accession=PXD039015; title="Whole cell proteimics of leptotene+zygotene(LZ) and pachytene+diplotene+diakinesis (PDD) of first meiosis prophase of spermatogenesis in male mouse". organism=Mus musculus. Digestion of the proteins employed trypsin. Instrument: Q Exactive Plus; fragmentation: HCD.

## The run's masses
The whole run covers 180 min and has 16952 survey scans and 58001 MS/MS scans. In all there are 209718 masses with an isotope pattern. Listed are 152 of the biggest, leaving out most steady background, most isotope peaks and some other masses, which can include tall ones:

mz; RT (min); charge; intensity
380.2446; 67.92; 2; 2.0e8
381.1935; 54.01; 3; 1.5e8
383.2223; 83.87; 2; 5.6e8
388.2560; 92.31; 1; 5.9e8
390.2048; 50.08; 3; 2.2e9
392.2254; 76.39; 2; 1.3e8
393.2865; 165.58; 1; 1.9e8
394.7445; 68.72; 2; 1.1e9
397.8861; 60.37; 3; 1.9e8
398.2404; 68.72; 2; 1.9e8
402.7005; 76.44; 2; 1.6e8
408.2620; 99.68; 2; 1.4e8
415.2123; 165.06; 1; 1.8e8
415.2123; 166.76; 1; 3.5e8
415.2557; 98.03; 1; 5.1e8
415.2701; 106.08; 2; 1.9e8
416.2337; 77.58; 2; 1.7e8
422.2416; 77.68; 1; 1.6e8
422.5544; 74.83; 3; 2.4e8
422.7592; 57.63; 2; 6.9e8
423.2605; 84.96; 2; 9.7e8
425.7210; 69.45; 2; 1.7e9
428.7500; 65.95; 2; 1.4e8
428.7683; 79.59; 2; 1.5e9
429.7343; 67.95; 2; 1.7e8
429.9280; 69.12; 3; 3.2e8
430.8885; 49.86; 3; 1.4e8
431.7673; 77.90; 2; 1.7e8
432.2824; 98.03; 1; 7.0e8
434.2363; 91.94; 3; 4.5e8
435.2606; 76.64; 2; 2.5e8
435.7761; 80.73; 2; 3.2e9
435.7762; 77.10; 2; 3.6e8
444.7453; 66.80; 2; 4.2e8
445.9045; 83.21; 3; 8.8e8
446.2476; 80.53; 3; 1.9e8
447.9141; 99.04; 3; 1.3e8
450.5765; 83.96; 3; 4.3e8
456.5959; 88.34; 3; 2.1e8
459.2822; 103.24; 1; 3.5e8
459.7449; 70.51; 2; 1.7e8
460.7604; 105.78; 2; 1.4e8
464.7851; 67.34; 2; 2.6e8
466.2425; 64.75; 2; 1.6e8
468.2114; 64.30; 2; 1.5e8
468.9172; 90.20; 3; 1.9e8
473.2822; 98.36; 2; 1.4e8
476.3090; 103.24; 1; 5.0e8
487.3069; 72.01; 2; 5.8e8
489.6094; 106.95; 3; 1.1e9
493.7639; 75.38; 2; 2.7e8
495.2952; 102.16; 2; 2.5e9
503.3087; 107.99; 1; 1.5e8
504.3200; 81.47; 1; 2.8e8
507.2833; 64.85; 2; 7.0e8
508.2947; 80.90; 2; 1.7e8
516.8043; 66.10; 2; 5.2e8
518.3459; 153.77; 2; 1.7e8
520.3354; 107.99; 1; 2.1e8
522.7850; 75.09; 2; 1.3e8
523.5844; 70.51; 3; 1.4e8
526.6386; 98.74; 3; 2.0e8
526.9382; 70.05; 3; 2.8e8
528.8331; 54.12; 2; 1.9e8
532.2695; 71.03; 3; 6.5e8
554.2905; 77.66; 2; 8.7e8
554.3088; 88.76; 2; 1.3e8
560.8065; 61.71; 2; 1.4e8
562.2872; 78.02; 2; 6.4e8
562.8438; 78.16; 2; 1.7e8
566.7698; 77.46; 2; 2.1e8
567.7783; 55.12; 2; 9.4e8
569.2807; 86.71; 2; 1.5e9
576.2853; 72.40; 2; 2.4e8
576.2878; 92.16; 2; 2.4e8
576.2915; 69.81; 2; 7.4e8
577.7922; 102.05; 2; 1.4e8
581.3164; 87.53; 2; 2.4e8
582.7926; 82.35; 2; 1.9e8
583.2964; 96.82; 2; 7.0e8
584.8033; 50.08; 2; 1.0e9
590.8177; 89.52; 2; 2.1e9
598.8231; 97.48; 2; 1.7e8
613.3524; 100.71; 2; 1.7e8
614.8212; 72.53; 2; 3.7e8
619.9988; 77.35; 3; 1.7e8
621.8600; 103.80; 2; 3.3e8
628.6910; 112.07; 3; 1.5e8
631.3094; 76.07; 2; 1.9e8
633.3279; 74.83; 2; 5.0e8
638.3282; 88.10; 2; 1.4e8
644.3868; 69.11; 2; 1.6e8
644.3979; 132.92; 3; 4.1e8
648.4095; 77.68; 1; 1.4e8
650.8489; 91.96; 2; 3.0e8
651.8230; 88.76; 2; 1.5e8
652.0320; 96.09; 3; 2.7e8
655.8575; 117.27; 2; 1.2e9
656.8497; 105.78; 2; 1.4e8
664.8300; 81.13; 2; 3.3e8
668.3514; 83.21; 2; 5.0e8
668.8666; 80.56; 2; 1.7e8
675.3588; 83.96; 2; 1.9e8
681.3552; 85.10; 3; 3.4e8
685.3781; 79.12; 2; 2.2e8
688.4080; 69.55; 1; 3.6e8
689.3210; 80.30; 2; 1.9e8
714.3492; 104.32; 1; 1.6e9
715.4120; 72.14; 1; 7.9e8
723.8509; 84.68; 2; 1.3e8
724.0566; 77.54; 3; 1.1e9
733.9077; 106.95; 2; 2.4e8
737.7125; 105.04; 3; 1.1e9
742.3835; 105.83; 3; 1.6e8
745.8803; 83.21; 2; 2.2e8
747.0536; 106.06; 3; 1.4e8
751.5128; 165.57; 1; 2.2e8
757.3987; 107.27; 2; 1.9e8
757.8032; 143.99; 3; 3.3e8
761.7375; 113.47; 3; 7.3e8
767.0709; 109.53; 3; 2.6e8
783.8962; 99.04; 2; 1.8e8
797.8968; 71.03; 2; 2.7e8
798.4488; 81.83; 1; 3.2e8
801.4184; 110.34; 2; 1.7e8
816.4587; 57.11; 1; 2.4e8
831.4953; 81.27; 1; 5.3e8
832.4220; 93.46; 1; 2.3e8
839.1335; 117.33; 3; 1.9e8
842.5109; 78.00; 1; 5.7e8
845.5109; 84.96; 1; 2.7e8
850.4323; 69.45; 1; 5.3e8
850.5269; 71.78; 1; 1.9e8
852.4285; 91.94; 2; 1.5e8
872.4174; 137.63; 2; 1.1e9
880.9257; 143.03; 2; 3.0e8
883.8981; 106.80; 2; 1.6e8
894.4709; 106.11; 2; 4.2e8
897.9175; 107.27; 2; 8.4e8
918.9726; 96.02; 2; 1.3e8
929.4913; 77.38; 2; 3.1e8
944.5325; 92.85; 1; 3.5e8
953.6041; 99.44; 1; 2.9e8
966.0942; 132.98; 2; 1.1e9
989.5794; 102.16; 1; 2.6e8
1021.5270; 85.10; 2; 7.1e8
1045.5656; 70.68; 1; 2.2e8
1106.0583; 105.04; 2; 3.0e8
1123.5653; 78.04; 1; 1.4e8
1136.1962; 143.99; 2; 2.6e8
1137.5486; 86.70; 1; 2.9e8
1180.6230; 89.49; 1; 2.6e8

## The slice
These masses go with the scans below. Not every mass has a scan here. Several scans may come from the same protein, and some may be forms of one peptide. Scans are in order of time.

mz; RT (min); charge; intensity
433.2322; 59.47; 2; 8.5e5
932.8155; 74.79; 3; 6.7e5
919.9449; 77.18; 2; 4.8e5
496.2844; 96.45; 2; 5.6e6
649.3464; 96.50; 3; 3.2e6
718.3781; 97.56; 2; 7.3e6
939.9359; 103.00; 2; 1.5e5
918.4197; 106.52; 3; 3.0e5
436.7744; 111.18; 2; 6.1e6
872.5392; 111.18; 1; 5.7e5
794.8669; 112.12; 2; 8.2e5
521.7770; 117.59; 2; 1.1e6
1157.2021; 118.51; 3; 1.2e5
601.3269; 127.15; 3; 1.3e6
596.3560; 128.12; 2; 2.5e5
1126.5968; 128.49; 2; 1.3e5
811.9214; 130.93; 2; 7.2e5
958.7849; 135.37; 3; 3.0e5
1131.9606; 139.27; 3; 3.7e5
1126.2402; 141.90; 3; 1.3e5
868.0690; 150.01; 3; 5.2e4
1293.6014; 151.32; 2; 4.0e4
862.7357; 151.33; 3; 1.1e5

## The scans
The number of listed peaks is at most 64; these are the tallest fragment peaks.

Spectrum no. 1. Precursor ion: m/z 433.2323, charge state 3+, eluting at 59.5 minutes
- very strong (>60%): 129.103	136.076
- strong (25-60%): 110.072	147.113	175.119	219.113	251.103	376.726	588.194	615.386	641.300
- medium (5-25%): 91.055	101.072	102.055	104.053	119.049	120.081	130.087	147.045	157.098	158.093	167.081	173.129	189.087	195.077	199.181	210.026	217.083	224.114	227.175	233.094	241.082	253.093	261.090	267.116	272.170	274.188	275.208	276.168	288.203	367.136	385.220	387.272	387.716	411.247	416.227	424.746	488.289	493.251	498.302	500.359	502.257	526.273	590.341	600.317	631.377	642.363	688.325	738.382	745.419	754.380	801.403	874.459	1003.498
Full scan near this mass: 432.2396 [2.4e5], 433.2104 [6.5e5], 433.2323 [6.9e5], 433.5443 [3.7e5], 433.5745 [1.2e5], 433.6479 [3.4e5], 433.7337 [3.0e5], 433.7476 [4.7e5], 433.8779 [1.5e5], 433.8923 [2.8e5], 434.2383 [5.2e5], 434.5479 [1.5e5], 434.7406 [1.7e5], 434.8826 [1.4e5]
Proposed peptides: no peptide assigned

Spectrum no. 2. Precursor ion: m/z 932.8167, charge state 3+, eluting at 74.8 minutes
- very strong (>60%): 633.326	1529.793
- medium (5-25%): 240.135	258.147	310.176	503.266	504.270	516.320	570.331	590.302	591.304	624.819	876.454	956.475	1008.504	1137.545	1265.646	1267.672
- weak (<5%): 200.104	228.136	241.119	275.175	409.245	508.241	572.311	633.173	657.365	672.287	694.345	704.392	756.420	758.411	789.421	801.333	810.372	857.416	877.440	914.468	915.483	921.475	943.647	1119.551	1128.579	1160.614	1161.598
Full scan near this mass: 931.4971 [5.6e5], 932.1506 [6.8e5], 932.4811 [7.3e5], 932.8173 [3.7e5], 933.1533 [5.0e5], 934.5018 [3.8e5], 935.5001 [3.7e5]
Proposed peptides: none found

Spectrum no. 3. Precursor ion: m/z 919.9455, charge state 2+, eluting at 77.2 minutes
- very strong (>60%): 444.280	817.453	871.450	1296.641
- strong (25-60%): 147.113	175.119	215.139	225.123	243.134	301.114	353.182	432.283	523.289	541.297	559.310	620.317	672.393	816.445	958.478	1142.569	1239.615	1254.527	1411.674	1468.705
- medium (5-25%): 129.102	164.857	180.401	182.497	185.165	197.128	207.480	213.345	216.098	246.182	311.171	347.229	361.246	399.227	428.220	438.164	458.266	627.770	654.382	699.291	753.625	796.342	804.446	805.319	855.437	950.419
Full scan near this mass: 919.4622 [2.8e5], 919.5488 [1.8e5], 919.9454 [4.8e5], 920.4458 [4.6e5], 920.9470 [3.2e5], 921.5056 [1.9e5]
Proposed peptides: {"ELQGDGPPSSPTNDPTVK": "99%"}
Assignments: 147.11 (y1), 246.18 (y2), 347.23 (y3), 444.28 (y4), 559.31 (y5), 871.45 (y8), 958.48 (y9), 1142.57 (y11), 1239.62 (y12), 620.32 (y12^2+), 1296.64 (y13), 1411.67 (y14), 1468.71 (y15), 243.13 (b2), 428.22 (b4), 129.10 (y1-H2O), 541.30 (y5-H2O), 225.12 (b2-H2O), 353.18 (b3-H2O), 950.42 (b10-H2O), 215.14 (a2), 216.10 (internal TN), 301.11 (internal QGD)

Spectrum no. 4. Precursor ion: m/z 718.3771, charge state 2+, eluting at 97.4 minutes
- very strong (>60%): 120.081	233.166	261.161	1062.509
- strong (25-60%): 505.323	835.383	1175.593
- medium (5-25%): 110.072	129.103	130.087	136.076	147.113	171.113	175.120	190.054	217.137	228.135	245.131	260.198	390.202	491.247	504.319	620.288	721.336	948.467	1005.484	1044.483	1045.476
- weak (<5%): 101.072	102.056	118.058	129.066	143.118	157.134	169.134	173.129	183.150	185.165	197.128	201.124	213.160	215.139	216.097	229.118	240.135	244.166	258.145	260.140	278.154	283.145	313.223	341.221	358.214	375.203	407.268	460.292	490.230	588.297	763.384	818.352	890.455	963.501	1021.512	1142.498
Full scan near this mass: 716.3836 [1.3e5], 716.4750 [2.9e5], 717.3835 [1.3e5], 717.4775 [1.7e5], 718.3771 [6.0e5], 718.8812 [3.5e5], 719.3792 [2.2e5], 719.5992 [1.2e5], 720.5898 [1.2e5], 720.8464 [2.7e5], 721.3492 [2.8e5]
Proposed peptides: {"LFIGGLNTETNEK": "99%"}
Assignments: 147.11 (y1), 390.20 (y3), 491.25 (y4), 620.29 (y5), 721.34 (y6), 835.38 (y7), 948.47 (y8), 1005.48 (y9), 1062.51 (y10), 1175.59 (y11), 588.30 (y11^2+), 261.16 (b2), 129.10 (y1-H2O), 130.09 (y1-NH3), 258.15 (y2-H2O), 818.35 (y7-NH3), 1045.48 (y10-NH3), 233.17 (a2), 143.12 (internal IG-CO), 171.11 (internal IG), 216.10 (internal NT), 228.14 (internal LN), 341.22 (internal IGGL), 375.20 (internal FIGG), 102.06 (immonium E), 120.08 (immonium F)

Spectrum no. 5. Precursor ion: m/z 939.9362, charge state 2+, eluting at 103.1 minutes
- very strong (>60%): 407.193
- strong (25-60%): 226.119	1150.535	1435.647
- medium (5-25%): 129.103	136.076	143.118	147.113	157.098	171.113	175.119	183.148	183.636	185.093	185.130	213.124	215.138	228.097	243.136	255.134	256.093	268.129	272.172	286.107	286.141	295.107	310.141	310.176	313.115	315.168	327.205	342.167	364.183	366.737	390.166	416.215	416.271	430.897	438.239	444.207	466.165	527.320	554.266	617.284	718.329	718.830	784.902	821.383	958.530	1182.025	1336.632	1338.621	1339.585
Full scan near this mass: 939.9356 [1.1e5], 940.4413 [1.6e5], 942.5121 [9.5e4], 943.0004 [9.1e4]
Proposed peptides: {"GLEGSPSTPTMNSYFYK": "90%"}
Assignments: 147.11 (y1), 310.18 (y2), 821.38 (y6), 1150.54 (y9), 1338.62 (y11), 1435.65 (y12), 718.33 (y12^2+), 171.11 (b2), 444.21 (b5), 129.10 (y1-H2O), 617.28 (y10-H2O^2+), 143.12 (a2), 416.22 (a5), 268.13 (internal PST-H2O), 286.14 (internal PST), 136.08 (immonium Y), 718.83 (y12^2+ isotope)

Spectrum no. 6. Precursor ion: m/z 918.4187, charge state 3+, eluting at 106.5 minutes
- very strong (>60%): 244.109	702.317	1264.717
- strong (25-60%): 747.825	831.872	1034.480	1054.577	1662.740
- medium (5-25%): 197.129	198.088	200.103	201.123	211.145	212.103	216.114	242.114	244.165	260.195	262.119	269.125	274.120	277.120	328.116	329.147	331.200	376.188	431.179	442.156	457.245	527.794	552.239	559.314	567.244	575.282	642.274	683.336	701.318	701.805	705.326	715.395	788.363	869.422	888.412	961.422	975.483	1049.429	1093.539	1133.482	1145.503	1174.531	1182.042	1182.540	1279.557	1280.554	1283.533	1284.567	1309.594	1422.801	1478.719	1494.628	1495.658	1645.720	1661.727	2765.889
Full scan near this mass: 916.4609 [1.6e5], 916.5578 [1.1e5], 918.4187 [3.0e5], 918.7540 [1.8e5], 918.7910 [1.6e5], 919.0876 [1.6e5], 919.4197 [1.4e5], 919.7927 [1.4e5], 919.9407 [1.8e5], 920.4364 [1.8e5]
Proposed peptides: {"GWFPSGSSTALPAPNPHTMDPGSGNDR": "90%"}
Assignments: 702.32 (y7), 1049.43 (y10), 1283.53 (y12), 642.27 (y12^2+), 1494.63 (y14), 747.83 (y14^2+), 1662.74 (y16), 831.87 (y16^2+), 888.41 (y17^2+), 1182.04 (y24^2+), 788.36 (y24^3+), 244.11 (b2), 1645.72 (y16-NH3), 701.32 (b7-H2O), 216.11 (a2), 242.11 (internal PSG), 329.15 (internal PSGS), 1182.54 (y24^2+ isotope)

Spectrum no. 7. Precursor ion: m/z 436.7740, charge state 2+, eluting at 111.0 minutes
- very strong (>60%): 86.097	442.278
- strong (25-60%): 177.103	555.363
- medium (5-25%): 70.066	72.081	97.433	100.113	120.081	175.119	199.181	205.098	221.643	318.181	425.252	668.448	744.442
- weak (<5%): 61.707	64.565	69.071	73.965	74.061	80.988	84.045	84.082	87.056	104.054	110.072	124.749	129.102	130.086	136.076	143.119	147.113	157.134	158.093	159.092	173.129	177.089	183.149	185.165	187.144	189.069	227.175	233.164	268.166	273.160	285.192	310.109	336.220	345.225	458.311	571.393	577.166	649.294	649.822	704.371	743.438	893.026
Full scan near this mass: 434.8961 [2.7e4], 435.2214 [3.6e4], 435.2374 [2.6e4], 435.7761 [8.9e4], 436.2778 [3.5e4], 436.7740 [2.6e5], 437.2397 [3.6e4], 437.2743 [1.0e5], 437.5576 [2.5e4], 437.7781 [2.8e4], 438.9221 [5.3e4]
Proposed peptides: {"GFIIPGLR": "99%"}
Assignments: 175.12 (y1), 345.23 (y3), 442.28 (y4), 221.64 (y4^2+), 555.36 (y5), 668.45 (y6), 205.10 (b2), 318.18 (b3), 158.09 (y1-NH3), 425.25 (y4-NH3), 177.10 (a2), 199.18 (internal II-CO), 227.18 (internal II), 268.17 (internal IPG), 70.07 (immonium P), 86.10 (immonium L/I), 120.08 (immonium F)

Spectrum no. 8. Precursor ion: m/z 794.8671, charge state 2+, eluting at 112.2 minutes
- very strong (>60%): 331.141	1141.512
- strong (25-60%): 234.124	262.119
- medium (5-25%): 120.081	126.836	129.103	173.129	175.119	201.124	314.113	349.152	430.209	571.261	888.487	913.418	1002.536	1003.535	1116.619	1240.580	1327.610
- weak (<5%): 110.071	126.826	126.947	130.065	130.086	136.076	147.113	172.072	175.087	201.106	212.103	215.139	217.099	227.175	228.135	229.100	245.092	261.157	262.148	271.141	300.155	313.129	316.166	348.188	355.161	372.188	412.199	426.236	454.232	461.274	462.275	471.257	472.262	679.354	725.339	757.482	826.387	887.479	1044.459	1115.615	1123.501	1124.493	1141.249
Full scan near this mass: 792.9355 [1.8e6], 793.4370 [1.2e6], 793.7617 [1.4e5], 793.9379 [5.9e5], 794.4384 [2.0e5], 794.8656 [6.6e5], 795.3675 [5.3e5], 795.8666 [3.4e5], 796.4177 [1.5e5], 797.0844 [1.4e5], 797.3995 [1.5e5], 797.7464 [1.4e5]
Proposed peptides: {"NFSVPMSTNWYSR": "99%"}
Assignments: 175.12 (y1), 725.34 (y5), 826.39 (y6), 913.42 (y7), 1044.46 (y8), 1141.51 (y9), 571.26 (y9^2+), 1240.58 (y10), 1327.61 (y11), 262.12 (b2), 349.15 (b3), 1123.50 (y9-H2O), 1124.49 (y9-NH3), 245.09 (b2-NH3), 331.14 (b3-H2O), 430.21 (b4-H2O), 234.12 (a2), 201.11 (internal PM-CO), 229.10 (internal PM), 120.08 (immonium F), 136.08 (immonium Y)

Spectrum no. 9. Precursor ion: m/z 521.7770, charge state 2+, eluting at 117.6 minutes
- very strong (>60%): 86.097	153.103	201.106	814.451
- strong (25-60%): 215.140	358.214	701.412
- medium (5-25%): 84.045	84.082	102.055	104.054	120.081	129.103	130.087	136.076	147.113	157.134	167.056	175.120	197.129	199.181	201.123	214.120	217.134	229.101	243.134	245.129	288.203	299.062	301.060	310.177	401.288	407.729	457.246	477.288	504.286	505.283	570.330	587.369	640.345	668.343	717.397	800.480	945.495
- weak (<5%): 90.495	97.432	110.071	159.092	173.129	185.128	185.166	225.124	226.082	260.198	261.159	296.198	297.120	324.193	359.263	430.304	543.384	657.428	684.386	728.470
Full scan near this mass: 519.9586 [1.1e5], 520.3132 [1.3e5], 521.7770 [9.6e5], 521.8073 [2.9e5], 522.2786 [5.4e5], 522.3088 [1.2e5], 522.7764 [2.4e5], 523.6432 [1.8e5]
Proposed peptides: {"PMPFLFYK": "99%"}
Assignments: 147.11 (y1), 310.18 (y2), 457.25 (y3), 570.33 (y4), 717.40 (y5), 814.45 (y6), 407.73 (y6^2+), 945.50 (y7), 229.10 (b2), 129.10 (y1-H2O), 130.09 (y1-NH3), 201.11 (a2), 217.13 (internal PF-CO), 245.13 (internal PF), 261.16 (internal FL), 358.21 (internal PFL), 505.28 (internal PFLF), 668.34 (internal PFLFY), 84.08 (immonium K-NH3), 86.10 (immonium L/I), 104.05 (immonium M), 120.08 (immonium F), 136.08 (immonium Y)

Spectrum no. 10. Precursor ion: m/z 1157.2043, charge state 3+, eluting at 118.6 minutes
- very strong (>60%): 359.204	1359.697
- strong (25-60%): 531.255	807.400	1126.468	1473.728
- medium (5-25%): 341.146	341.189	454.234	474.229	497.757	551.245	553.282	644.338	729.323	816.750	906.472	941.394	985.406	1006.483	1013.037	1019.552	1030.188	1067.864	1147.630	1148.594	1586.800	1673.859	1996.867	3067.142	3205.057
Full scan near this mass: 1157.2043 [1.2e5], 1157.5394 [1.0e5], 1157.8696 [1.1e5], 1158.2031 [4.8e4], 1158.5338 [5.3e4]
Proposed peptides: {"VDFEHTPDANPEGSDNASINPDQLVYLGDPSR": "90%"}
Assignments: 359.20 (y3), 474.23 (y4), 531.26 (y5), 644.34 (y6), 807.40 (y7), 906.47 (y8), 1019.55 (y9), 1147.63 (y10), 1359.70 (y12), 1473.73 (y13), 1586.80 (y14), 1673.86 (y15), 729.32 (b6), 941.39 (b8), 1126.47 (b10), 1996.87 (b19), 341.19 (y3-H2O), 341.15 (internal NPE), 454.23 (internal PDQL)

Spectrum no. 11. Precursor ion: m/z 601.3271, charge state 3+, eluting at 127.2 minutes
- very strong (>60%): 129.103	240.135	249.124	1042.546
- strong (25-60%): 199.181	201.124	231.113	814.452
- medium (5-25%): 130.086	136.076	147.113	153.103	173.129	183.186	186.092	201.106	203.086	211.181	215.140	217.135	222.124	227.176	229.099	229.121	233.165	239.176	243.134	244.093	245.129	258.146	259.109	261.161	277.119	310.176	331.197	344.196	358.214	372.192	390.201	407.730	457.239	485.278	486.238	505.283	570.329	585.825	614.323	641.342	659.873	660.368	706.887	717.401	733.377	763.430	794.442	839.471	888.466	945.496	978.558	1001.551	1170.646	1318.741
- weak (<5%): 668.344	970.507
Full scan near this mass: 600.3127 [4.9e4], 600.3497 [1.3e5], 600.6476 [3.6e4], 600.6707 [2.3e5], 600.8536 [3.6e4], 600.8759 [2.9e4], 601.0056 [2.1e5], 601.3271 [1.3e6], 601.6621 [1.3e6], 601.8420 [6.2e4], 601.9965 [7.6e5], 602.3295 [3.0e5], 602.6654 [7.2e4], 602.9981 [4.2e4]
Relative to scan 9, this peptide measures about 759.42 Da heavier. The peaks in common include that scan's y1, y2, y4, y5, y6, y6^2+ and y7.
Proposed peptides: {"EFLIEKPMPFLFYK": "99%"}
Assignments: 147.11 (y1), 310.18 (y2), 570.33 (y4), 717.40 (y5), 814.45 (y6), 407.73 (y6^2+), 945.50 (y7), 1042.55 (y8), 1170.65 (y9), 585.83 (y9^2+), 706.89 (y11^2+), 763.43 (y12^2+), 277.12 (b2), 390.20 (b3), 129.10 (y1-H2O), 130.09 (y1-NH3), 641.34 (y10-H2O^2+), 259.11 (b2-H2O), 372.19 (b3-H2O), 485.28 (b4-H2O), 614.32 (b5-H2O), 839.47 (b7-H2O), 970.51 (b8-H2O), 249.12 (a2), 199.18 (internal LI-CO), 201.11 (internal PM-CO), 215.14 (internal IE-CO), 217.14 (internal PF-CO), 227.18 (internal LI), 229.10 (internal PM), 233.17 (internal FL-CO), 240.14 (internal EK-H2O), 243.13 (internal IE), 245.13 (internal PF), 258.15 (internal EK), 261.16 (internal FL), 358.21 (internal PFL), 486.24 (internal EKPM), 505.28 (internal PFLF), 668.34 (internal PFLFY), 733.38 (internal PMPFLF), 136.08 (immonium Y)

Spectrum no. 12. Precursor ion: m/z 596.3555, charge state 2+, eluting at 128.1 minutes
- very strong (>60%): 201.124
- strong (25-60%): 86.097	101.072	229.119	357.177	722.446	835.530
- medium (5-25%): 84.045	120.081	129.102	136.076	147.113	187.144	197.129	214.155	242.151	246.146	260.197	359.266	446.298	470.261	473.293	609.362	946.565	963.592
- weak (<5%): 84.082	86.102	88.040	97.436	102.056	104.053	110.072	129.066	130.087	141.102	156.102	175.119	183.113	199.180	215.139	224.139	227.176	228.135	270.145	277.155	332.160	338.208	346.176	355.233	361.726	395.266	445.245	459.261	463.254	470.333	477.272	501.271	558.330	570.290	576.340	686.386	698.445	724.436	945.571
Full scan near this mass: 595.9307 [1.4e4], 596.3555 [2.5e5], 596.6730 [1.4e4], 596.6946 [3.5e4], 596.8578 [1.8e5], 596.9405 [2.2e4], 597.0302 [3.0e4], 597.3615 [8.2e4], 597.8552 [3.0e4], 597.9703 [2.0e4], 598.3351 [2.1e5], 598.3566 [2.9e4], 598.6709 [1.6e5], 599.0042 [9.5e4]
Proposed peptides: {"DIQILYSVLK": "99%"}
Assignments: 147.11 (y1), 260.20 (y2), 359.27 (y3), 446.30 (y4), 609.36 (y5), 722.45 (y6), 361.73 (y6^2+), 835.53 (y7), 963.59 (y8), 229.12 (b2), 357.18 (b3), 470.26 (b4), 129.10 (y1-H2O), 130.09 (y1-NH3), 945.57 (y8-H2O), 946.57 (y8-NH3), 473.29 (y8-H2O^2+), 88.04 (a1), 201.12 (a2), 199.18 (internal IL-CO), 214.16 (internal IQ-CO), 227.18 (internal IL), 242.15 (internal IQ), 277.16 (internal LY), 355.23 (internal IQI), 463.25 (internal LYSV), 477.27 (internal ILYS), 84.05 (immonium Q-NH3), 84.08 (immonium K-NH3), 86.10 (immonium L/I), 101.07 (immonium Q), 136.08 (immonium Y)

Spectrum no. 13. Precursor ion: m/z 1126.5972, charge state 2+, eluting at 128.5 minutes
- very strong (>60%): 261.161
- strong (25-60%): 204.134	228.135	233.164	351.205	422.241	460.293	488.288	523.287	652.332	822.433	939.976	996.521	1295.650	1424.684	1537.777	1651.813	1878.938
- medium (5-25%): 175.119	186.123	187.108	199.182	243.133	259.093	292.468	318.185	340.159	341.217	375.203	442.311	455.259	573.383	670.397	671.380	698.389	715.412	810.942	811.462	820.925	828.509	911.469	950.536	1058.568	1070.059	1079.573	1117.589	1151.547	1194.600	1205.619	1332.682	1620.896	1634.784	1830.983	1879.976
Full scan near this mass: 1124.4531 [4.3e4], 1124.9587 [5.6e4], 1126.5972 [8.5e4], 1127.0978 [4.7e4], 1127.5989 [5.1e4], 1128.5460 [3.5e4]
Against scan 4, the neutral mass is about 816.44 Da heavier. The peaks in common include scan 4's b2. Shifted by that mass, divided by the ion's charge: that scan's y6 to 1537.78 (y14 here), y7 to 1651.81 (y15 here), y10 to 1878.94 (y18 here), y11^2+ to 996.52 (y19^2+ here).
Proposed peptides: {"LFIGGLNTETN[+0.9840]EKALEAVFGK": "70%", "something unlisted": "30%"}
Assignments: 204.13 (y2), 351.21 (y3), 1537.78 (y14), 1651.81 (y15), 911.47 (y17^2+), 1878.94 (y18), 939.98 (y18^2+), 996.52 (y19^2+), 1070.06 (y20^2+), 261.16 (b2), 488.29 (b5), 715.41 (b7), 186.12 (y2-H2O), 187.11 (y2-NH3), 1634.78 (y15-NH3), 698.39 (b7-NH3), 233.16 (a2), 460.29 (a5), 1117.59 (p-H2O^2+), 228.14 (internal LN), 243.13 (internal LE), 341.22 (internal IGGL), 375.20 (internal FIGG)

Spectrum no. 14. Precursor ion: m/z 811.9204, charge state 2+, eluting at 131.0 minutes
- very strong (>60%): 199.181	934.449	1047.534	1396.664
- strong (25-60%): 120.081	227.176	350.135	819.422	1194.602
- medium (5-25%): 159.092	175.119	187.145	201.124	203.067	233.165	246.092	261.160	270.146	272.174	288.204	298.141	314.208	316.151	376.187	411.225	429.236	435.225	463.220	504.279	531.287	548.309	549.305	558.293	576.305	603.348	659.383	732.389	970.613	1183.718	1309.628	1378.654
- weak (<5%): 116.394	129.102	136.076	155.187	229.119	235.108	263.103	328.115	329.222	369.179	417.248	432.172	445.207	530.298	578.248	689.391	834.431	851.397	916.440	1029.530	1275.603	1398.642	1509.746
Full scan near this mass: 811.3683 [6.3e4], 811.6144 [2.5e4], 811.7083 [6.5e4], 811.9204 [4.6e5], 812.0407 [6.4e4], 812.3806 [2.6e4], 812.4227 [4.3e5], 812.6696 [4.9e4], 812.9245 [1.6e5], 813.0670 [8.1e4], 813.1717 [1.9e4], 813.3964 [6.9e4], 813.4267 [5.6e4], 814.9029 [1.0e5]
Proposed peptides: {"LLSDFLDSEVSELR": "99%"}
Assignments: 175.12 (y1), 288.20 (y2), 417.25 (y3), 504.28 (y4), 603.35 (y5), 732.39 (y6), 819.42 (y7), 934.45 (y8), 1047.53 (y9), 1194.60 (y10), 1309.63 (y11), 1396.66 (y12), 1509.75 (y13), 227.18 (b2), 314.21 (b3), 429.24 (b4), 576.31 (b5), 689.39 (b6), 916.44 (y8-H2O), 1029.53 (y9-H2O), 1378.65 (y12-H2O), 411.23 (b4-H2O), 558.29 (b5-H2O), 199.18 (a2), 548.31 (a5), 201.12 (internal LS), 203.07 (internal SD), 229.12 (internal LD), 233.17 (internal FL-CO), 235.11 (internal DF-CO), 261.16 (internal FL), 263.10 (internal DF), 298.14 (internal LSD-H2O), 316.15 (internal LSD), 350.14 (internal SDF), 376.19 (internal DFL), 463.22 (internal LSDF), 120.08 (immonium F)

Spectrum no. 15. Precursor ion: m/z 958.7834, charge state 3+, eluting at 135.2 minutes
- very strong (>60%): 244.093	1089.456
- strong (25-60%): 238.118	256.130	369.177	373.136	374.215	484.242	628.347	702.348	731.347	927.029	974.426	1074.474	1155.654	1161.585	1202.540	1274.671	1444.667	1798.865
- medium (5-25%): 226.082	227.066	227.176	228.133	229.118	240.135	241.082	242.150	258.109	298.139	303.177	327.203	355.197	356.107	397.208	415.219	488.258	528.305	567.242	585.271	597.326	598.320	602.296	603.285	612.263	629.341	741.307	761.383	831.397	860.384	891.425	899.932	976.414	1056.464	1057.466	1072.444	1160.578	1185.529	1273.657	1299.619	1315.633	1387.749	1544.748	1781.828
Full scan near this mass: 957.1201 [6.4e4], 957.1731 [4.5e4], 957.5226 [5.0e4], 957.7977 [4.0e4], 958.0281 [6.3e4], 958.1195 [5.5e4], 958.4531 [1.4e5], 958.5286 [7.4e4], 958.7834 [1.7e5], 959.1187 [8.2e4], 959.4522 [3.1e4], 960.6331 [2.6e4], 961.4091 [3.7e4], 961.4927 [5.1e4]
Proposed peptides: {"DQEPAAESFVPSAVELLDNEENNAQR picked at isotope +2": "99%"}
Assignments: 303.18 (y2), 374.22 (y3), 488.26 (y4), 602.30 (y5), 731.35 (y6), 860.38 (y7), 974.43 (y8), 1089.46 (y9), 1202.54 (y10), 1315.63 (y11), 1444.67 (y12), 1798.87 (y16), 899.93 (y16^2+), 244.09 (b2), 373.14 (b3), 612.26 (b6), 741.31 (b7), 1074.47 (b10), 585.27 (y5-NH3), 1781.83 (y16-NH3), 891.43 (y16-NH3^2+), 226.08 (b2-H2O), 227.07 (b2-NH3), 356.11 (b3-NH3), 1056.46 (b10-H2O), 227.18 (internal LL), 229.12 (internal VE), 238.12 (internal PSA-H2O), 240.14 (internal PAA), 256.13 (internal PSA), 258.11 (internal QE), 298.14 (internal EPA), 355.20 (internal VPSA), 369.18 (internal EPAA), 484.24 (internal PSAVE), 597.33 (internal PSAVEL), 1057.47 (b10-H2O isotope)

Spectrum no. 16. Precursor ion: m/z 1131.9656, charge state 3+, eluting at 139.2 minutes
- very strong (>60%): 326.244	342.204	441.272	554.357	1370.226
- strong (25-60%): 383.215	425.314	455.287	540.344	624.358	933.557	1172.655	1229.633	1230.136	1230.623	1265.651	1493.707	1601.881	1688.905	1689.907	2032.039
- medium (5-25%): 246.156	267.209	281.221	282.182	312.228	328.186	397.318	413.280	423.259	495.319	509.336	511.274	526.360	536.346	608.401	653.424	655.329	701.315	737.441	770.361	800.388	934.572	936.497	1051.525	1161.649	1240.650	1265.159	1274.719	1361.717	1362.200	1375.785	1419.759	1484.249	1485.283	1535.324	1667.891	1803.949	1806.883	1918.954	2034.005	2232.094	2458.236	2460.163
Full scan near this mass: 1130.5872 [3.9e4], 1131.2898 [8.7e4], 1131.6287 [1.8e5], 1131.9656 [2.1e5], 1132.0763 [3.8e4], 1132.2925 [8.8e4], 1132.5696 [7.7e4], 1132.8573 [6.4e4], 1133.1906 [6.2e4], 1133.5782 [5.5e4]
Proposed peptides: {"LVLVEVPIAPESILDDSPETLNNPVILQHAR picked at isotope +2": "99%"}
Assignments: 246.16 (y2), 383.22 (y3), 511.27 (y4), 624.36 (y5), 737.44 (y6), 933.56 (y8), 1161.65 (y10), 1274.72 (y11), 1375.79 (y12), 1601.88 (y14), 1688.91 (y15), 1803.95 (y16), 1918.95 (y17), 2032.04 (y18), 2458.24 (y22), 1229.63 (y22^2+), 1265.16 (y23^2+), 1370.23 (y25^2+), 1419.76 (y26^2+), 1484.25 (y27^2+), 326.24 (b3), 425.31 (b4), 554.36 (b5), 653.42 (b6), 1361.72 (y25-NH3^2+), 536.35 (b5-H2O), 397.32 (a4), 526.36 (a5), 282.18 (internal PIA), 312.23 (internal VLV), 328.19 (internal VEV), 342.20 (internal LVE), 441.27 (internal VLVE), 655.33 (internal PESILD), 1230.14 (y22^2+ isotope), 1265.65 (y23^2+ isotope), 1689.91 (y15 isotope)

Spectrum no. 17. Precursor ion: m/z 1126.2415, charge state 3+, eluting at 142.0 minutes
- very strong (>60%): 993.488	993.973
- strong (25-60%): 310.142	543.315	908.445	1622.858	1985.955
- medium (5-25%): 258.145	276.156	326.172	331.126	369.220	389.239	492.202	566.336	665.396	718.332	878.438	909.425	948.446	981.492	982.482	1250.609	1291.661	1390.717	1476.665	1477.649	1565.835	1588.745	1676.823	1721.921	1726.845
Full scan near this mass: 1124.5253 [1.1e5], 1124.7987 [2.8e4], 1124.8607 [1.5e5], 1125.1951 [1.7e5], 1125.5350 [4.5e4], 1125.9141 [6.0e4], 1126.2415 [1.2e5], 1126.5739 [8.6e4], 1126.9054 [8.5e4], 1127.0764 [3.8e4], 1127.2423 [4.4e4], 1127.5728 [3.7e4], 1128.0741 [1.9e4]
Proposed peptides: {"QTAYYPALLGNVVPPDPETVAASISSESEIEK picked at isotope +1": "60%", "something unlisted": "40%"}
Assignments: 276.16 (y2), 389.24 (y3), 1250.61 (y12), 1676.82 (y16), 1985.96 (y19), 993.49 (y19^2+), 908.45 (b8), 1291.66 (b12), 1390.72 (b13), 258.15 (y2-H2O), 310.14 (internal PPD)

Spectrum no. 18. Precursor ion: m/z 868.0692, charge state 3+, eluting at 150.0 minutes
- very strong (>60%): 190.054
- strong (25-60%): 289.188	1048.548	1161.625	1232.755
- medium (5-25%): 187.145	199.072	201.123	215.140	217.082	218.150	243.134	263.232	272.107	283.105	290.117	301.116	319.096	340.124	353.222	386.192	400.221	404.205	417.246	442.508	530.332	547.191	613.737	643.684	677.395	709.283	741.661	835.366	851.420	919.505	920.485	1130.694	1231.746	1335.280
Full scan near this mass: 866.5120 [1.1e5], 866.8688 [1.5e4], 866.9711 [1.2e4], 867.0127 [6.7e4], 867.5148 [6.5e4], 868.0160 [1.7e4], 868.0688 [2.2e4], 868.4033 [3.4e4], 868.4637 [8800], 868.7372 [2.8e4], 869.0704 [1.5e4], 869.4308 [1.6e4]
Proposed peptides: {"[+42.0106]-M[+15.9949]EGNGSVDMFSEVLENQFLQAAK": "95%"}
Assignments: 218.15 (y2), 289.19 (y3), 417.25 (y4), 530.33 (y5), 677.40 (y6), 919.51 (y8), 1048.55 (y9), 1161.63 (y10), 190.05 (b1), 319.10 (b2), 547.19 (b5), 201.12 (y2-NH3), 400.22 (y4-NH3), 199.07 (internal SE-H2O), 215.14 (internal LE-CO), 217.08 (internal SE), 243.13 (internal LE), 283.11 (internal EGN-H2O), 301.12 (internal EGN)

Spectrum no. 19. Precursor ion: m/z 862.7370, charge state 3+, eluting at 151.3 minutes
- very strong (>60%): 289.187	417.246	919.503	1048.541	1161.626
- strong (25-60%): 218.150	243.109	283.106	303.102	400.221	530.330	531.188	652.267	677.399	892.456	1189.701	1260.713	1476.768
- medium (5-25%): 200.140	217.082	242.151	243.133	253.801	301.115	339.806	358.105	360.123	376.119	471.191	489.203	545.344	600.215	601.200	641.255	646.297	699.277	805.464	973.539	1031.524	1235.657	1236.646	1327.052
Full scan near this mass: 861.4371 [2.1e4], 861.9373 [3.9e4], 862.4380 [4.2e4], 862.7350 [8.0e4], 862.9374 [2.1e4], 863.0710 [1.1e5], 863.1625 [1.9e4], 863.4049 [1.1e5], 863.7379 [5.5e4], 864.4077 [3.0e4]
Against scan 18, the neutral mass is about 16.00 Da lighter. Recurring here: that scan's y2, y3, y4, y5, y6, y8, y9 and y10. Shifted by that mass: scan 18's b2 to 303.10, b5 to 531.19.
Proposed peptides: {"[+42.0106]-MEGNGSVDMFSEVLENQFLQAAK": "99%"}
Assignments: 218.15 (y2), 289.19 (y3), 417.25 (y4), 530.33 (y5), 677.40 (y6), 805.46 (y7), 919.50 (y8), 1048.54 (y9), 1161.63 (y10), 1476.77 (y13), 303.10 (b2), 360.12 (b3), 531.19 (b5), 200.14 (y2-H2O), 400.22 (y4-NH3), 1031.52 (y9-NH3), 699.28 (b7-H2O), 217.08 (internal SE), 242.15 (internal LQ), 243.11 (internal NQ), 243.13 (internal LE), 283.11 (internal EGN-H2O), 301.12 (internal EGN)

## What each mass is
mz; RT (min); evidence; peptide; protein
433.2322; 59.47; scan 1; unlabelled; -
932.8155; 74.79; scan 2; unlabelled; -
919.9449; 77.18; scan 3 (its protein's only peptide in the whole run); ELQGDGPPSSPTNDPTVK; Chd3 (rests on one peptide)
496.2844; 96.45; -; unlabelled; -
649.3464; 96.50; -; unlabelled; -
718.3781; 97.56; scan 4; LFIGGLNTETNEK; Rbmxl1 (or a close relative)
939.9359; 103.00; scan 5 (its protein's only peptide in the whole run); GLEGSPSTPTMNSYFYK; Vac14 (rests on one peptide)
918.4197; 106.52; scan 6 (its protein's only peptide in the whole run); GWFPSGSSTALPAPNPHTMDPGSGNDR; P33monox (rests on one peptide)
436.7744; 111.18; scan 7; GFIIPGLR; Pdha2
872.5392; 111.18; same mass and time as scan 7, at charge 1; GFIIPGLR; Pdha2
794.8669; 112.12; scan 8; NFSVPMSTNWYSR; Bend2
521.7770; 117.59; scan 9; PMPFLFYK; Ly6k
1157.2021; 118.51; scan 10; VDFEHTPDANPEGSDNASINPDQLVYLGDPSR; Bend2
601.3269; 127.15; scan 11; EFLIEKPMPFLFYK; Ly6k
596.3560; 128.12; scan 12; DIQILYSVLK; Bend2
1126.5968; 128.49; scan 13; LFIGGLNTETN[+0.9840]EKALEAVFGK (uncertain); Rbmxl1 (or a close relative), if the peptide is right
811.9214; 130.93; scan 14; LLSDFLDSEVSELR; Ncapg
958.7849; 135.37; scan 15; DQEPAAESFVPSAVELLDNEENNAQR picked at isotope +2; Bend2
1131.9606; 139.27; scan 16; LVLVEVPIAPESILDDSPETLNNPVILQHAR picked at isotope +2; Bend2
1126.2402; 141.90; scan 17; QTAYYPALLGNVVPPDPETVAASISSESEIEK picked at isotope +1 (uncertain); Bend2, if the peptide is right
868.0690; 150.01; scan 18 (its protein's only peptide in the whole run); [+42.0106]-M[+15.9949]EGNGSVDMFSEVLENQFLQAAK; Txndc9 (rests on one peptide)
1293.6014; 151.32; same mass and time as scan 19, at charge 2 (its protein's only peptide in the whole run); [+42.0106]-MEGNGSVDMFSEVLENQFLQAAK; Txndc9 (rests on one peptide)
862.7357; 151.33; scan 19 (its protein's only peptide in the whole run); [+42.0106]-MEGNGSVDMFSEVLENQFLQAAK; Txndc9 (rests on one peptide)

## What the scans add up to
- Scans 8, 10, 12, 15 and 16: 5 peptides of BEN domain containing 2 (Bend2, A0A140LIQ5). These scans cover residues 369-425, 558-570 and 595-636 of its 728 residues. Scan 17 may belong here too.
- Scans 9 and 11: 2 peptides of Lymphocyte antigen 6K (Ly6k, Q9CWP4). These scans cover residues 87-100 of its 154 residues.